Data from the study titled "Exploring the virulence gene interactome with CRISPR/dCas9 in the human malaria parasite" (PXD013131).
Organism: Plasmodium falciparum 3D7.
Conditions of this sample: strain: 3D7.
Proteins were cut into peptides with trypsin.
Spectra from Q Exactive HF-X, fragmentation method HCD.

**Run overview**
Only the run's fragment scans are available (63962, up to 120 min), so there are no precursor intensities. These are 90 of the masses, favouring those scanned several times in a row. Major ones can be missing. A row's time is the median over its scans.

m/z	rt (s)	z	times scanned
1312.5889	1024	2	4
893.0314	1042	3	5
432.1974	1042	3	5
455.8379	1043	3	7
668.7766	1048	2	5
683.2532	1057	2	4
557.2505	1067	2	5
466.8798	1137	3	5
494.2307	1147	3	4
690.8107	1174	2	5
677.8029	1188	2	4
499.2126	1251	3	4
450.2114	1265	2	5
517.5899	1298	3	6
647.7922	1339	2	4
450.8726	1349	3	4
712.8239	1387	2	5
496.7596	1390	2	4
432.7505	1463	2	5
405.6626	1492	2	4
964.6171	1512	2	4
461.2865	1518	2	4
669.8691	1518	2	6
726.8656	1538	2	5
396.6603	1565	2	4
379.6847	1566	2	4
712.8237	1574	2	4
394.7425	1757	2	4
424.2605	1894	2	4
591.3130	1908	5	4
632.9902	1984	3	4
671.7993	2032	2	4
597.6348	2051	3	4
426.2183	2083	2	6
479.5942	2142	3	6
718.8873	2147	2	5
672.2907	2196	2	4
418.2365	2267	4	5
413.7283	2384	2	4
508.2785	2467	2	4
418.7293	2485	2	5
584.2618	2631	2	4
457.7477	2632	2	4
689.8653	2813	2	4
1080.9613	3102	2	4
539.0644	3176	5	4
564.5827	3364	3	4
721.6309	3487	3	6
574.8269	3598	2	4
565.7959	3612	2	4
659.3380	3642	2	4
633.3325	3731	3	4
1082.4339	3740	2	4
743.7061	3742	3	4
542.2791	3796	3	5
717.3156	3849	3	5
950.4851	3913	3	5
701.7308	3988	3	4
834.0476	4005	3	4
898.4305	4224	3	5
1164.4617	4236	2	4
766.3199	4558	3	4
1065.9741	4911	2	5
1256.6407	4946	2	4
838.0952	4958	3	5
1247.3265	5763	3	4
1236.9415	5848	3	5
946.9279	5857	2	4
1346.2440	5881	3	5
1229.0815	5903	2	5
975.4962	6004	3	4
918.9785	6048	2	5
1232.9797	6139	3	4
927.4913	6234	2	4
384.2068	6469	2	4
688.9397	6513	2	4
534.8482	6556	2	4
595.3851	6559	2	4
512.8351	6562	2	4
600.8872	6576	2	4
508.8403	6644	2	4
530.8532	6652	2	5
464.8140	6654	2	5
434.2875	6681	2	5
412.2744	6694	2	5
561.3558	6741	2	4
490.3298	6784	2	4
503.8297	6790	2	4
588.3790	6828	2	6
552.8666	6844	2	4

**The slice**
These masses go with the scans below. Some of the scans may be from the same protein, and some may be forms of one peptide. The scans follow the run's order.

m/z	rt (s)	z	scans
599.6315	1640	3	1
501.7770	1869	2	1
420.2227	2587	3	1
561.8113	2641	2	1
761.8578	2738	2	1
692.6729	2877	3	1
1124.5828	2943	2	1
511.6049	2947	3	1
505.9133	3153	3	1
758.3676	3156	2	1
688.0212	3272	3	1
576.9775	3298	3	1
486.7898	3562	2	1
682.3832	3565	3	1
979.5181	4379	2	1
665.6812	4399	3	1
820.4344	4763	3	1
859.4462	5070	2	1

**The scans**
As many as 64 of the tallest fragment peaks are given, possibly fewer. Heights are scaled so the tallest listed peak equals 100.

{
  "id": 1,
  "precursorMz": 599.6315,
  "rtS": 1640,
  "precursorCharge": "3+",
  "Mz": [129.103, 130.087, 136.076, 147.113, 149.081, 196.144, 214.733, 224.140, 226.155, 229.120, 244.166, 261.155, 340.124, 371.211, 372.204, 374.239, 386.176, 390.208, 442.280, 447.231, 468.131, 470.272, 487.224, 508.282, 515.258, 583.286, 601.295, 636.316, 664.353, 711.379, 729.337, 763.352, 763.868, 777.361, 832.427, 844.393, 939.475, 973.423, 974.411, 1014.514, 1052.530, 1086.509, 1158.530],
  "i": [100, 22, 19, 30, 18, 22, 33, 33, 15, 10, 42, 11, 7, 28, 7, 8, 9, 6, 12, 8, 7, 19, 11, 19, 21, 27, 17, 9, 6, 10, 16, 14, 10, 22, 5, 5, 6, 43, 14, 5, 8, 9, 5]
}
Possible peptides: {"RNDTLEEDLKSDHPK": 0.99}
Annotated peaks: [(129.103, "y1-H2O"), (130.087, "y1-NH3"), (147.113, "y1"), (226.155, "y2-H2O"), (244.166, "y2"), (340.124, "internal SDH"), (386.176, "b3"), (487.224, "b4"), (583.286, "y5"), (711.379, "y6"), (763.868, "y13++"), (777.361, "b13++"), (939.475, "y8"), (973.423, "b8"), (1086.509, "b9")]

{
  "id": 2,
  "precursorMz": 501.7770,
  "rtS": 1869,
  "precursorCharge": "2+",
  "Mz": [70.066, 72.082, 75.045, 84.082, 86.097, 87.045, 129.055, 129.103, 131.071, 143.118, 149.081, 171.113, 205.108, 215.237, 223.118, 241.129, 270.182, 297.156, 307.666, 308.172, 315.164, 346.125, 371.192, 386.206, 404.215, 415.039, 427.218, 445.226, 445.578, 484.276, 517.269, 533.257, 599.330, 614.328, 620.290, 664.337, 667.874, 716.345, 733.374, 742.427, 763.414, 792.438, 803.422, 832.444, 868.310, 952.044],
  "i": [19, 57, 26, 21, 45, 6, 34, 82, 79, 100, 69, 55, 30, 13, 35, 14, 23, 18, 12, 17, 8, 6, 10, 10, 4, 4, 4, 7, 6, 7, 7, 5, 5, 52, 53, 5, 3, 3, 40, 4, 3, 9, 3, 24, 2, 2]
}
Possible peptides: {"GIVISEEQK": 0.99}
Annotated peaks: [(72.082, "immonium V"), (84.082, "immonium K-NH3"), (86.097, "immonium L/I"), (129.103, "y1-H2O"), (143.118, "a2"), (171.113, "b2"), (270.182, "b3"), (346.125, "internal SEE"), (386.206, "y3-H2O"), (404.215, "y3"), (533.257, "y4"), (620.290, "y5"), (716.345, "y6-NH3"), (733.374, "y6"), (832.444, "y7")]
Probable second peptide in the scan: GIHIENVKPQVDR (3+), giving b3 308.172, y5 614.328, y6 742.427, b7 763.414

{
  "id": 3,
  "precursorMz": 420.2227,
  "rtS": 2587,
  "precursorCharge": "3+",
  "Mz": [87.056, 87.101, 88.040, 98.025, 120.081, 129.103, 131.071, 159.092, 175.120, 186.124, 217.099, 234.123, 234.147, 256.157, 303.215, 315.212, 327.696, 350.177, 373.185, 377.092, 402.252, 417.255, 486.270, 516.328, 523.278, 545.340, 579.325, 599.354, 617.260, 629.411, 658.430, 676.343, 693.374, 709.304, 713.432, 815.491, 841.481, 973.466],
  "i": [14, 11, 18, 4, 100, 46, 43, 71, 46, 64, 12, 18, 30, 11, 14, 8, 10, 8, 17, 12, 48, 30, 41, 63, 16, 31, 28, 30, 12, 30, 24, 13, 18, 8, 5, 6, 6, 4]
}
Possible peptides: {"NVDDWIVNKR": 0.99}
Annotated peaks: [(87.056, "a1"), (88.040, "immonium D"), (159.092, "immonium W"), (175.120, "y1"), (186.124, "a2"), (303.215, "y2"), (315.212, "y5++"), (417.255, "y3"), (516.328, "y4"), (523.278, "y8++"), (629.411, "y5"), (815.491, "y6")]

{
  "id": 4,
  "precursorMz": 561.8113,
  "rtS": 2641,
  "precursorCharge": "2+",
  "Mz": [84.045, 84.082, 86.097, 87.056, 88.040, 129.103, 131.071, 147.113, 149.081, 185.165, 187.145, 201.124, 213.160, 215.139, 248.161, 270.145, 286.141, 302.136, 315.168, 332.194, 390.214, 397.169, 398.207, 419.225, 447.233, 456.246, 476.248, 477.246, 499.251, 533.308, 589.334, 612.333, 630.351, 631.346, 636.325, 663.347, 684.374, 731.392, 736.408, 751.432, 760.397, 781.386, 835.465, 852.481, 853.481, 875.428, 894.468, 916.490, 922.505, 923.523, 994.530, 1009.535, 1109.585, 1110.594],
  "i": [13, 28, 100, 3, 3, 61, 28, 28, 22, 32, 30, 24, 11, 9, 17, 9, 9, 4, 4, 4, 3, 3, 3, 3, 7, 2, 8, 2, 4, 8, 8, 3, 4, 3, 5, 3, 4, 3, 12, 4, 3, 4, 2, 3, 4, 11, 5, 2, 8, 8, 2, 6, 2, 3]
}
Possible peptides: {"ISSVFLGSGQK": 0.99}
Annotated peaks: [(84.045, "immonium Q-NH3"), (84.082, "immonium K-NH3"), (86.097, "immonium L/I"), (129.103, "y1-H2O"), (147.113, "y1"), (201.124, "b2"), (270.145, "b3-H2O"), (315.168, "y3-NH3"), (332.194, "y3"), (419.225, "y4"), (476.248, "y5"), (589.334, "y6"), (736.408, "y7"), (835.465, "y8"), (922.505, "y9"), (1009.535, "y10")]

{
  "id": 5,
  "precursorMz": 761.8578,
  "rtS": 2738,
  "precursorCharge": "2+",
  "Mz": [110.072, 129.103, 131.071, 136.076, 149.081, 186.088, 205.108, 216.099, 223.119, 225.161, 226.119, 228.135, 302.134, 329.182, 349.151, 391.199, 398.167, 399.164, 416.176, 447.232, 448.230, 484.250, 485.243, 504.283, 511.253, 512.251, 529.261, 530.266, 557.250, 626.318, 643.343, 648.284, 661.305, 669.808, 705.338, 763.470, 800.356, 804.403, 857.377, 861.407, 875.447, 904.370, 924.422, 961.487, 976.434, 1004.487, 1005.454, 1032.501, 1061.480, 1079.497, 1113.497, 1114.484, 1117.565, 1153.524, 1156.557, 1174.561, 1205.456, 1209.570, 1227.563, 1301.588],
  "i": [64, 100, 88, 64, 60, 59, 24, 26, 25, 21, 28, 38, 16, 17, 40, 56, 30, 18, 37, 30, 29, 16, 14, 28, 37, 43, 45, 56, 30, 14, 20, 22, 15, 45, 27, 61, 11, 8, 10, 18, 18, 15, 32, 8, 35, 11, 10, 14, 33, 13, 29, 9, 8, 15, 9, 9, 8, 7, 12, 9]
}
Possible peptides: {"ANYLHSNFQWDK": 0.90}
Annotated peaks: [(110.072, "immonium H"), (129.103, "y1-H2O"), (136.076, "immonium Y"), (186.088, "b2"), (349.151, "b3"), (391.199, "internal NYL"), (705.338, "y5-H2O"), (924.422, "y7"), (1061.480, "y8"), (1156.557, "y9-H2O"), (1174.561, "y9")]

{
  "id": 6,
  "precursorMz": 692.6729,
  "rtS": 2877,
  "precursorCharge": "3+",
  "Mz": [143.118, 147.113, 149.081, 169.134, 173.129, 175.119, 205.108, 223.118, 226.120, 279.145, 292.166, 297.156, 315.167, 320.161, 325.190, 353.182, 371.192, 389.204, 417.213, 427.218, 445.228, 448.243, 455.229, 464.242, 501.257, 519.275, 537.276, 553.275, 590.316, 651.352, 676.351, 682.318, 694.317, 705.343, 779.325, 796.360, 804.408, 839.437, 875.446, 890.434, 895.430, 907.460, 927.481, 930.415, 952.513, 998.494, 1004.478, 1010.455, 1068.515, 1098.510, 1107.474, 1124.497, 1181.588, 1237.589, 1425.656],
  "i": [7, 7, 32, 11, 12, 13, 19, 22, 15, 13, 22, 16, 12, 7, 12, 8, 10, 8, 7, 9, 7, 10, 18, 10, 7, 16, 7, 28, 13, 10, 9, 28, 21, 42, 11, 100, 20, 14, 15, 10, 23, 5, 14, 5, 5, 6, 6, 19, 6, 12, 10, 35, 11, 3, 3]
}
Possible peptides: {"YKYPVTSINDVNENTYR": 0.99}
Annotated peaks: [(175.119, "y1"), (292.166, "b2"), (297.156, "internal SIN-H2O"), (315.167, "internal SIN"), (455.229, "b3"), (553.275, "y4"), (651.352, "b5"), (682.318, "y5"), (796.360, "y6"), (839.437, "b7"), (895.430, "y7"), (952.513, "b8"), (1010.455, "y8"), (1107.474, "y9-NH3"), (1124.497, "y9"), (1181.588, "b10"), (1237.589, "y10"), (1425.656, "y12")]

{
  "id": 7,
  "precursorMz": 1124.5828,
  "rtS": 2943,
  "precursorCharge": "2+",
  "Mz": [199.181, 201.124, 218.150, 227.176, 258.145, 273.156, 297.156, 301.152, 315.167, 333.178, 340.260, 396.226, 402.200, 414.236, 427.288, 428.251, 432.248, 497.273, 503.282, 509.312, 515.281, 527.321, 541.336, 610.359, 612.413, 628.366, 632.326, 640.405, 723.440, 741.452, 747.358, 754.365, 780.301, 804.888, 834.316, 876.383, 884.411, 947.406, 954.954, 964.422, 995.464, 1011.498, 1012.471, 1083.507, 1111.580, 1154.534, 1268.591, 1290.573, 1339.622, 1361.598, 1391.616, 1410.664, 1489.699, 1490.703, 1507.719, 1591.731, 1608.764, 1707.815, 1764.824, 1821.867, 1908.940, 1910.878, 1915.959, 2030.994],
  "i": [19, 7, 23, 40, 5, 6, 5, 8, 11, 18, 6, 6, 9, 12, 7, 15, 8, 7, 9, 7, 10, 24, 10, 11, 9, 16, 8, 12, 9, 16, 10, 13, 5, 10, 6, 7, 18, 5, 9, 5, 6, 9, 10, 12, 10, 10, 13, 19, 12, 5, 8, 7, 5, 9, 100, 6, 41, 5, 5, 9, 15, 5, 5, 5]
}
Possible peptides: {"EKGLLVLM(+31.99)YHADLTNDQKK": 0.40}
Annotated peaks: [(258.145, "b2"), (297.156, "b3-H2O"), (315.167, "b3"), (428.251, "b4"), (541.336, "b5"), (632.326, "y5"), (640.405, "b6"), (804.888, "y13++"), (1591.731, "y13-NH3"), (1608.764, "y13"), (1707.815, "y14")]

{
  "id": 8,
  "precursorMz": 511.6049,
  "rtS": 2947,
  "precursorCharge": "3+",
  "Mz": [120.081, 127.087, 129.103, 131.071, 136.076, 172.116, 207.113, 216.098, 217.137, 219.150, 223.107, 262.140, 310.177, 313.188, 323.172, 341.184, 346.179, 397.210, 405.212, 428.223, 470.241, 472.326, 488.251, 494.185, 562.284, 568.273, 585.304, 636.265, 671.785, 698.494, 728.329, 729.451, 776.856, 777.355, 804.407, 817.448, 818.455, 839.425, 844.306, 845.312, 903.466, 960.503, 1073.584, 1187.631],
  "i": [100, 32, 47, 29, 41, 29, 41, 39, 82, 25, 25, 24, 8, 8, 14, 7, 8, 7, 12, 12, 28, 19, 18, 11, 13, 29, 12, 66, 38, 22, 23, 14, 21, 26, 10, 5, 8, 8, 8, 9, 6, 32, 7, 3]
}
Possible peptides: {"MLTNIGVELKGDDK": 0.99}
Annotated peaks: [(129.103, "y1-H2O"), (217.137, "a2"), (262.140, "y2"), (346.179, "b3"), (562.284, "y5"), (585.304, "y11-H2O++"), (804.407, "y7"), (903.466, "y8"), (960.503, "y9"), (1073.584, "y10"), (1187.631, "y11")]

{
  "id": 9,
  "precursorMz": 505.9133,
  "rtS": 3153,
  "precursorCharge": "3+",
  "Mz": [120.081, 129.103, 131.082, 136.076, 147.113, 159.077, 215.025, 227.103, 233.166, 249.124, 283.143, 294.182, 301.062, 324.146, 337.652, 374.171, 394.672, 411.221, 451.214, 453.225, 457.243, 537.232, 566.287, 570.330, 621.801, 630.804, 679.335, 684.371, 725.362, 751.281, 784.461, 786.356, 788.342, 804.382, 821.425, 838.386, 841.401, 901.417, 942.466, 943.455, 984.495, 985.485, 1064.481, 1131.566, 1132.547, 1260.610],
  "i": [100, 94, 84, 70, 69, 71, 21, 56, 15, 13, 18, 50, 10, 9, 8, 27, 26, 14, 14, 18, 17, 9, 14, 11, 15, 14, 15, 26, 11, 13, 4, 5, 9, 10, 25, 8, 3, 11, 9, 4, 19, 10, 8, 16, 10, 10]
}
Possible peptides: {"ASPEFYHNLYFK": 0.99}
Annotated peaks: [(120.081, "immonium F"), (129.103, "y1-H2O"), (131.082, "a2"), (136.076, "immonium Y"), (147.113, "y1"), (159.077, "b2"), (227.103, "internal PE"), (294.182, "y2"), (374.171, "internal PEF"), (411.221, "y6++"), (453.225, "y10+++"), (457.243, "y3"), (566.287, "y8++"), (570.330, "y4"), (621.801, "y9-H2O++"), (630.804, "y9++"), (679.335, "y10++"), (684.371, "y5"), (788.342, "internal PEFYHN"), (821.425, "y6"), (984.495, "y7"), (1131.566, "y8"), (1260.610, "y9")]

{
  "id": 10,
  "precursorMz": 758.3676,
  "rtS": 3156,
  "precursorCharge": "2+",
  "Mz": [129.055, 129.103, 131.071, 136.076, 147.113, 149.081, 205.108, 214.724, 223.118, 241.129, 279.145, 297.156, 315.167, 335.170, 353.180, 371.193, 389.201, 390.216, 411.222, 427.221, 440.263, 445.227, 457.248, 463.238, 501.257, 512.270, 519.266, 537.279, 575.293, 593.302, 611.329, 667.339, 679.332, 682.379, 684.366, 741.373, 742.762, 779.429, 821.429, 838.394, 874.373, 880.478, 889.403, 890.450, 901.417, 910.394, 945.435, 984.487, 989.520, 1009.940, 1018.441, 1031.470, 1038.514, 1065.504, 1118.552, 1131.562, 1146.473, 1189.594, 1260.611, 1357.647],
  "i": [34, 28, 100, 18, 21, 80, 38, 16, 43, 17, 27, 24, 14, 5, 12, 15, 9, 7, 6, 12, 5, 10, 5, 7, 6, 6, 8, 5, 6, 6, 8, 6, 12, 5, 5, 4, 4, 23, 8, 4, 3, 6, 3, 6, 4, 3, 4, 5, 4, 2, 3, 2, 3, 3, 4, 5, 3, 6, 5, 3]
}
Same neutral mass as scan 9, at another charge and at about the same time. Recurring here: that scan's y3, y5, y6, y6++, y7, y8, y9 and y10++.
Possible peptides: {"ASPEFYHNLYFK": 0.90}
Annotated peaks: [(129.103, "y1-H2O"), (136.076, "immonium Y"), (147.113, "y1"), (411.222, "y6++"), (457.248, "y3"), (667.339, "y5-NH3"), (679.332, "y10++"), (684.366, "y5"), (821.429, "y6"), (984.487, "y7"), (1131.562, "y8"), (1260.611, "y9"), (1357.647, "y10")]

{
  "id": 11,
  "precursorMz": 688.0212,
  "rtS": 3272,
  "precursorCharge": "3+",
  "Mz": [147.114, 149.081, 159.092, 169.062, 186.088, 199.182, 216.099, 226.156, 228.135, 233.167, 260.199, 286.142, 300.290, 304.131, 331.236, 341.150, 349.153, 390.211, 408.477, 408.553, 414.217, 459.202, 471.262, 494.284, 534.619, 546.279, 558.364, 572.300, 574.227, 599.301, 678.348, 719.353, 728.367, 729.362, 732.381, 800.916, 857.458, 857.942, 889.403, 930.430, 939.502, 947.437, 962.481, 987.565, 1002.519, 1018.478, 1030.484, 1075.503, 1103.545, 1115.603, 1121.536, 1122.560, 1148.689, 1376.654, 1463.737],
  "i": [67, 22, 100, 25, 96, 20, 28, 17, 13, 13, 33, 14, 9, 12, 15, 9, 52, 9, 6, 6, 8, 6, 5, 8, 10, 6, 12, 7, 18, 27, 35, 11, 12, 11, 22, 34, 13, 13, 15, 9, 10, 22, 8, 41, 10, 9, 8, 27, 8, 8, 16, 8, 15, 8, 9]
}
Possible peptides: {"ANYLHSNFQWDKNLALK": 0.99}
Annotated peaks: [(147.114, "y1"), (159.092, "immonium W"), (169.062, "b2-NH3"), (186.088, "b2"), (228.135, "internal NL"), (260.199, "y2"), (331.236, "y3"), (349.153, "b3"), (414.217, "internal YLH"), (471.262, "internal DKNL"), (494.284, "y8++"), (558.364, "y5"), (599.301, "b5"), (732.381, "y12++"), (800.916, "y13++"), (857.458, "y14++"), (947.437, "b8"), (987.565, "y8"), (1075.503, "b9"), (1115.603, "y9")]

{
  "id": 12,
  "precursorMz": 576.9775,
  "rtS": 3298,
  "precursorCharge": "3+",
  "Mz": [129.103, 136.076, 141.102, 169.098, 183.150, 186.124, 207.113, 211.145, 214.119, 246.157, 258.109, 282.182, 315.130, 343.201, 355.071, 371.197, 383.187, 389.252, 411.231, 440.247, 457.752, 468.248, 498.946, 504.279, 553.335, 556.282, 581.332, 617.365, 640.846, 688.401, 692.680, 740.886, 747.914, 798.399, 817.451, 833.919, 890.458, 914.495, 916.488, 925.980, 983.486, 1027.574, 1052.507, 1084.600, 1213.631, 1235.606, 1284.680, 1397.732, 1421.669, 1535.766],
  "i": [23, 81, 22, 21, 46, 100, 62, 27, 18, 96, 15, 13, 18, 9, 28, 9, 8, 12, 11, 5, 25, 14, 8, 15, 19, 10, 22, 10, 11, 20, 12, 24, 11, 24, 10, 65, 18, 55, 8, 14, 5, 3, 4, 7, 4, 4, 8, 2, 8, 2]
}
Possible peptides: {"AYPLAEGLPEAIDKNK": 0.99}
Annotated peaks: [(129.103, "y1-H2O"), (136.076, "immonium Y"), (207.113, "a2"), (258.109, "internal AEG"), (282.182, "internal PLA"), (389.252, "y3"), (457.752, "y8++"), (468.248, "internal PLAEG"), (498.946, "y14+++"), (504.279, "y4"), (581.332, "internal PLAEGL"), (617.365, "y5"), (688.401, "y6"), (747.914, "y14++"), (817.451, "y7"), (914.495, "y8"), (1027.574, "y9"), (1084.600, "y10"), (1284.680, "y12")]

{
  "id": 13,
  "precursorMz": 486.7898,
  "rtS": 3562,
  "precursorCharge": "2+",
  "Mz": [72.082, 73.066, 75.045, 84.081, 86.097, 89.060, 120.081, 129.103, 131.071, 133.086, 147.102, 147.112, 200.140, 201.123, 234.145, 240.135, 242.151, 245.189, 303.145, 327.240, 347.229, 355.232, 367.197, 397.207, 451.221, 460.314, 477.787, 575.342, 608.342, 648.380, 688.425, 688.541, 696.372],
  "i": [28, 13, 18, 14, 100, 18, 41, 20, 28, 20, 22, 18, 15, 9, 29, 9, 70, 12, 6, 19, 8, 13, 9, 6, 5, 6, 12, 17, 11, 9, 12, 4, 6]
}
Possible peptides: {"QGVIDLISK": 0.99}
Annotated peaks: [(72.082, "immonium V"), (84.081, "immonium K-NH3"), (86.097, "immonium L/I"), (129.103, "y1-H2O"), (147.112, "y1"), (234.145, "y2"), (347.229, "y3"), (460.314, "y4"), (477.787, "precursor-H2O++"), (575.342, "y5"), (608.342, "b6-H2O"), (688.425, "y6")]

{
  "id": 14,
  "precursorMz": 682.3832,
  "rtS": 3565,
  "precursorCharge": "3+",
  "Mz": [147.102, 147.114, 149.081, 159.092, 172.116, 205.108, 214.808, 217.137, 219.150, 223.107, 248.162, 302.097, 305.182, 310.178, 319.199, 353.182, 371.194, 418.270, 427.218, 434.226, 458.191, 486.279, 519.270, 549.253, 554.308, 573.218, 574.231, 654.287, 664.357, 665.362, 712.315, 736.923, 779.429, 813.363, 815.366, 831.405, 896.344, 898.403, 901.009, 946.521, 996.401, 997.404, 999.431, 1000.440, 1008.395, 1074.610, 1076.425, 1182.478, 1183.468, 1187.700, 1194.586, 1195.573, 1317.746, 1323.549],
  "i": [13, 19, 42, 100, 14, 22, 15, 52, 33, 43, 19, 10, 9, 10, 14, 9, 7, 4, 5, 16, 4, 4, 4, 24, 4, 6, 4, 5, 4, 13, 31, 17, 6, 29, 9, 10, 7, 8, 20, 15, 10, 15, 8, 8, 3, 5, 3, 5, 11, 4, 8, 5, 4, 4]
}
Possible peptides: {"MLTNIGVELKGDDKLLTGK": 0.90}
Annotated peaks: [(147.114, "y1"), (217.137, "a2"), (305.182, "y3"), (418.270, "y4"), (736.923, "y14++"), (901.009, "y17++"), (946.521, "y9"), (1074.610, "y10"), (1187.700, "y11")]

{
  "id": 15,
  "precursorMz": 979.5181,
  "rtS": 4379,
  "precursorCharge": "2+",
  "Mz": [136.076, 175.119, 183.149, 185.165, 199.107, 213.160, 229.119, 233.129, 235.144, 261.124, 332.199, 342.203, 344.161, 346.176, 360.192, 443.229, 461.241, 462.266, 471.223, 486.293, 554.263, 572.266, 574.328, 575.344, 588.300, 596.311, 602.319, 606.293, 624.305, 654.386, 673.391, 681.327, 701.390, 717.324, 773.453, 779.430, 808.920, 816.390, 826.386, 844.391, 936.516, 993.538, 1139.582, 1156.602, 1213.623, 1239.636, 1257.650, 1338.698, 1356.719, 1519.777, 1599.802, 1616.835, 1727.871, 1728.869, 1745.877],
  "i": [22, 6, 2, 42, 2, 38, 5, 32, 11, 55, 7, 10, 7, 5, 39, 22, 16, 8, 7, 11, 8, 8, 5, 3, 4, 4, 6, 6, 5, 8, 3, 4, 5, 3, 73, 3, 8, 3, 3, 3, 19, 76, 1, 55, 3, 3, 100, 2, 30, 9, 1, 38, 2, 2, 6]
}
Possible peptides: {"IVEPYVTYGYPTLSTVR": 0.99}
Annotated peaks: [(136.076, "immonium Y"), (175.119, "y1"), (185.165, "a2"), (199.107, "internal PT"), (213.160, "b2"), (229.119, "internal VE"), (233.129, "internal PY-CO"), (261.124, "internal PY"), (342.203, "b3"), (360.192, "internal PYV"), (461.241, "internal PYVT"), (462.266, "y4"), (574.328, "a5"), (602.319, "b5"), (624.305, "internal PYVTY"), (673.391, "a6"), (681.327, "internal PYVTYG"), (701.390, "b6"), (773.453, "y7"), (808.920, "y14++"), (936.516, "y8"), (993.538, "y9"), (1139.582, "y10-NH3"), (1156.602, "y10"), (1239.636, "y11-H2O"), (1257.650, "y11"), (1338.698, "y12-H2O"), (1356.719, "y12"), (1519.777, "y13"), (1599.802, "y14-NH3"), (1616.835, "y14"), (1727.871, "y15-H2O"), (1728.869, "y15-H2O iso1"), (1745.877, "y15")]

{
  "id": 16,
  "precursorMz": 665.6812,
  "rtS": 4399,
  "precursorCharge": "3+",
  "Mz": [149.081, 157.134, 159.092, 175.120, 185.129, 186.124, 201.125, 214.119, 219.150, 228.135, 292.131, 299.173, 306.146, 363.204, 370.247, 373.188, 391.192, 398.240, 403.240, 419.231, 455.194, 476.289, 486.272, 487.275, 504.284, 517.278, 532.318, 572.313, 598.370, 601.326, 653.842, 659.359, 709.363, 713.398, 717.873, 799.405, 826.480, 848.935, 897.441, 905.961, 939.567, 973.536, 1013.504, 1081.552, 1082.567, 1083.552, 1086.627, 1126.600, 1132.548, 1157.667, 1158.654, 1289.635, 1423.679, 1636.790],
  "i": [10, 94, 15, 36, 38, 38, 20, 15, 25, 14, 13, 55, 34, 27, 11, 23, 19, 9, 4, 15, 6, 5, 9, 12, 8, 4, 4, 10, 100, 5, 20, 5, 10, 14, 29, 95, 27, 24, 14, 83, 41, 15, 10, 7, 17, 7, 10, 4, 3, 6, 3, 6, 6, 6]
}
Possible peptides: {"AINVYQYILEEGGRVDR": 0.99}
Annotated peaks: [(157.134, "a2"), (175.120, "y1"), (185.129, "b2"), (186.124, "internal NV-CO"), (214.119, "internal NV"), (228.135, "internal IN"), (292.131, "internal YQ"), (299.173, "b3"), (370.247, "a4"), (398.240, "b4"), (455.194, "internal YQY"), (572.313, "y10++"), (653.842, "y11++"), (659.359, "y6"), (709.363, "y12-NH3++"), (717.873, "y12++"), (799.405, "y13++"), (848.935, "y14++"), (897.441, "y15-NH3++"), (905.961, "y15++"), (1013.504, "y9-NH3"), (1126.600, "y10-NH3")]

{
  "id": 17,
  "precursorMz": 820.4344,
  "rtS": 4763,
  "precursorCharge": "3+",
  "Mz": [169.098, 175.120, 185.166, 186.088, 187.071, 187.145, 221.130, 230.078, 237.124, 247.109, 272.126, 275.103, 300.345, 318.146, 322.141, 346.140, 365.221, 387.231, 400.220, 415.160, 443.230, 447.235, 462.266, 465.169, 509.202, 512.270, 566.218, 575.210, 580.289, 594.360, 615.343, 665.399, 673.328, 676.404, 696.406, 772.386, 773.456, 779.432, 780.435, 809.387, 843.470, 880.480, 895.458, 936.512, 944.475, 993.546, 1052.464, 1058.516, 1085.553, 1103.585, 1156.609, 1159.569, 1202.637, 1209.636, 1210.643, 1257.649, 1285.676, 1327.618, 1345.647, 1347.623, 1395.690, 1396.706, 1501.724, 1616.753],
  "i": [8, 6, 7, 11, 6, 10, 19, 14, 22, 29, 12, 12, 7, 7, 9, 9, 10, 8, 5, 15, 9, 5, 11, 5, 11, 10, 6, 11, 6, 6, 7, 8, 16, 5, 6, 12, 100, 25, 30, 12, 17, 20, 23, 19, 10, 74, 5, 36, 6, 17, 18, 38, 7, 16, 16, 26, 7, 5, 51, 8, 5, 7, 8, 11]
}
Compared with scan 15, this peptide measures about 501.26 Da heavier. Shared peaks include that scan's y1, y4, y7, y8, y9, y10 and y11. Moved by the same mass: scan 15's b3 to 843.470 (b7 here), b5 to 1103.585 (b9 here), b6 to 1202.637 (b10 here).
Possible peptides: {"EMLKIVEPYVTYGYPTLSTVR": 0.99}
Annotated peaks: [(175.120, "y1"), (318.146, "internal GYP"), (322.141, "internal TYG"), (387.231, "y7++"), (462.266, "y4"), (615.343, "b5"), (676.404, "y6"), (696.406, "b6-H2O"), (773.456, "y7"), (843.470, "b7"), (936.512, "y8"), (993.546, "y9"), (1085.553, "b9-H2O"), (1103.585, "b9"), (1156.609, "y10"), (1202.637, "b10"), (1257.649, "y11"), (1285.676, "b11-H2O")]

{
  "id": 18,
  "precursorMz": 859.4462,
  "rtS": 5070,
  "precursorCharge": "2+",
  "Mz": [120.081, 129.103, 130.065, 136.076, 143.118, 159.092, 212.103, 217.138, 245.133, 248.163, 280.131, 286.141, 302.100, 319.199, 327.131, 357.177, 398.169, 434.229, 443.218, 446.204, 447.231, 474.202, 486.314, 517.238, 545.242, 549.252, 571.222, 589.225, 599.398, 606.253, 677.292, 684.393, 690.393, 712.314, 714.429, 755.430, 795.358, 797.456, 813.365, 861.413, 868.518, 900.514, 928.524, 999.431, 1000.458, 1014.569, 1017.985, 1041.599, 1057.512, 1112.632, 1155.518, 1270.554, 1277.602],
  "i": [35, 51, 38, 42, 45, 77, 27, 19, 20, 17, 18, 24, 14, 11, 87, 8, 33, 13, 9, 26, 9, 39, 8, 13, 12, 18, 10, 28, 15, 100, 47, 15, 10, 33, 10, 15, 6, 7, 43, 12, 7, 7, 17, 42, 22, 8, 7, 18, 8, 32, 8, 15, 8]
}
Possible peptides: {"MILKIDDVIAPNDFN": 0.99}
Annotated peaks: [(120.081, "immonium F"), (217.138, "a2"), (245.133, "b2"), (280.131, "y2"), (327.131, "internal PND"), (398.169, "internal APND"), (443.218, "internal IDDV"), (474.202, "internal PNDF"), (486.314, "b4"), (589.225, "y5-NH3"), (599.398, "b5"), (606.253, "y5"), (677.292, "y6"), (714.429, "b6"), (928.524, "b8"), (1041.599, "b9"), (1112.632, "b10")]

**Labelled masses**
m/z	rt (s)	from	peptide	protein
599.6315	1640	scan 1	RNDTLEEDLKSDHPK	Uncharacterized protein (Q8IL16)
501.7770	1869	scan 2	GIVISEEQK	Elongation factor 2 (Q8IKW5)
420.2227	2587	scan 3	NVDDWIVNKR	SERA5
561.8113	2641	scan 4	ISSVFLGSGQK	DNA 3'-5' helicase (Q8ILG5)
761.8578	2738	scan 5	ANYLHSNFQWDK	Elongation factor 2 (Q8IKW5)
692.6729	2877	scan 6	YKYPVTSINDVNENTYR	Uncharacterized protein (Q8IL16)
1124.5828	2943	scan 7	EKGLLVLM(+31.99)YHADLTNDQKK (only a guess)	DNA 3'-5' helicase (Q8ILG5), if the peptide is right
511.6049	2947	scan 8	MLTNIGVELKGDDK	Elongation factor 2 (Q8IKW5)
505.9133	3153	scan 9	ASPEFYHNLYFK	SERA5
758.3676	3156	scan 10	ASPEFYHNLYFK	SERA5
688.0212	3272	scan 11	ANYLHSNFQWDKNLALK	Elongation factor 2 (Q8IKW5)
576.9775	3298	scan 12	AYPLAEGLPEAIDKNK	Elongation factor 2 (Q8IKW5)
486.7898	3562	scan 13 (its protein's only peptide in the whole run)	QGVIDLISK	PFF1365c (rests on one peptide)
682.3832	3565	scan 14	MLTNIGVELKGDDKLLTGK	Elongation factor 2 (Q8IKW5)
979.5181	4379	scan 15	IVEPYVTYGYPTLSTVR	60S ribosomal protein L7, putative (O97250)
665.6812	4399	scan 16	AINVYQYILEEGGRVDR	Uncharacterized protein (Q8IL16)
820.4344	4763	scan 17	EMLKIVEPYVTYGYPTLSTVR	60S ribosomal protein L7, putative (O97250)
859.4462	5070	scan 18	MILKIDDVIAPNDFN	T-complex protein 1 subunit epsilon (O97282)

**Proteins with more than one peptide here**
- Scans 1, 6 and 16: 3 peptides of Uncharacterized protein (PF3D7_1445700, Q8IL16). These scans cover residues 87-103, 263-277 and 280-296 of its 351 residues.
- Scans 2, 5, 8, 11, 12 and 14: 6 peptides of Elongation factor 2 (PF3D7_1451100, Q8IKW5). These scans cover residues 289-307, 580-595, 606-622 and 742-750 of its 832 residues.
- Scans 3, 9 and 10: 2 peptides of Serine-repeat antigen protein 5 (SERA5, Q9TY95). These scans cover residues 500-509 and 844-855 of its 997 residues.
- Scans 15 and 17: 2 peptides of 60S ribosomal protein L7, putative (PF3D7_0307200, O97250). These scans cover residues 134-154 of its 257 residues.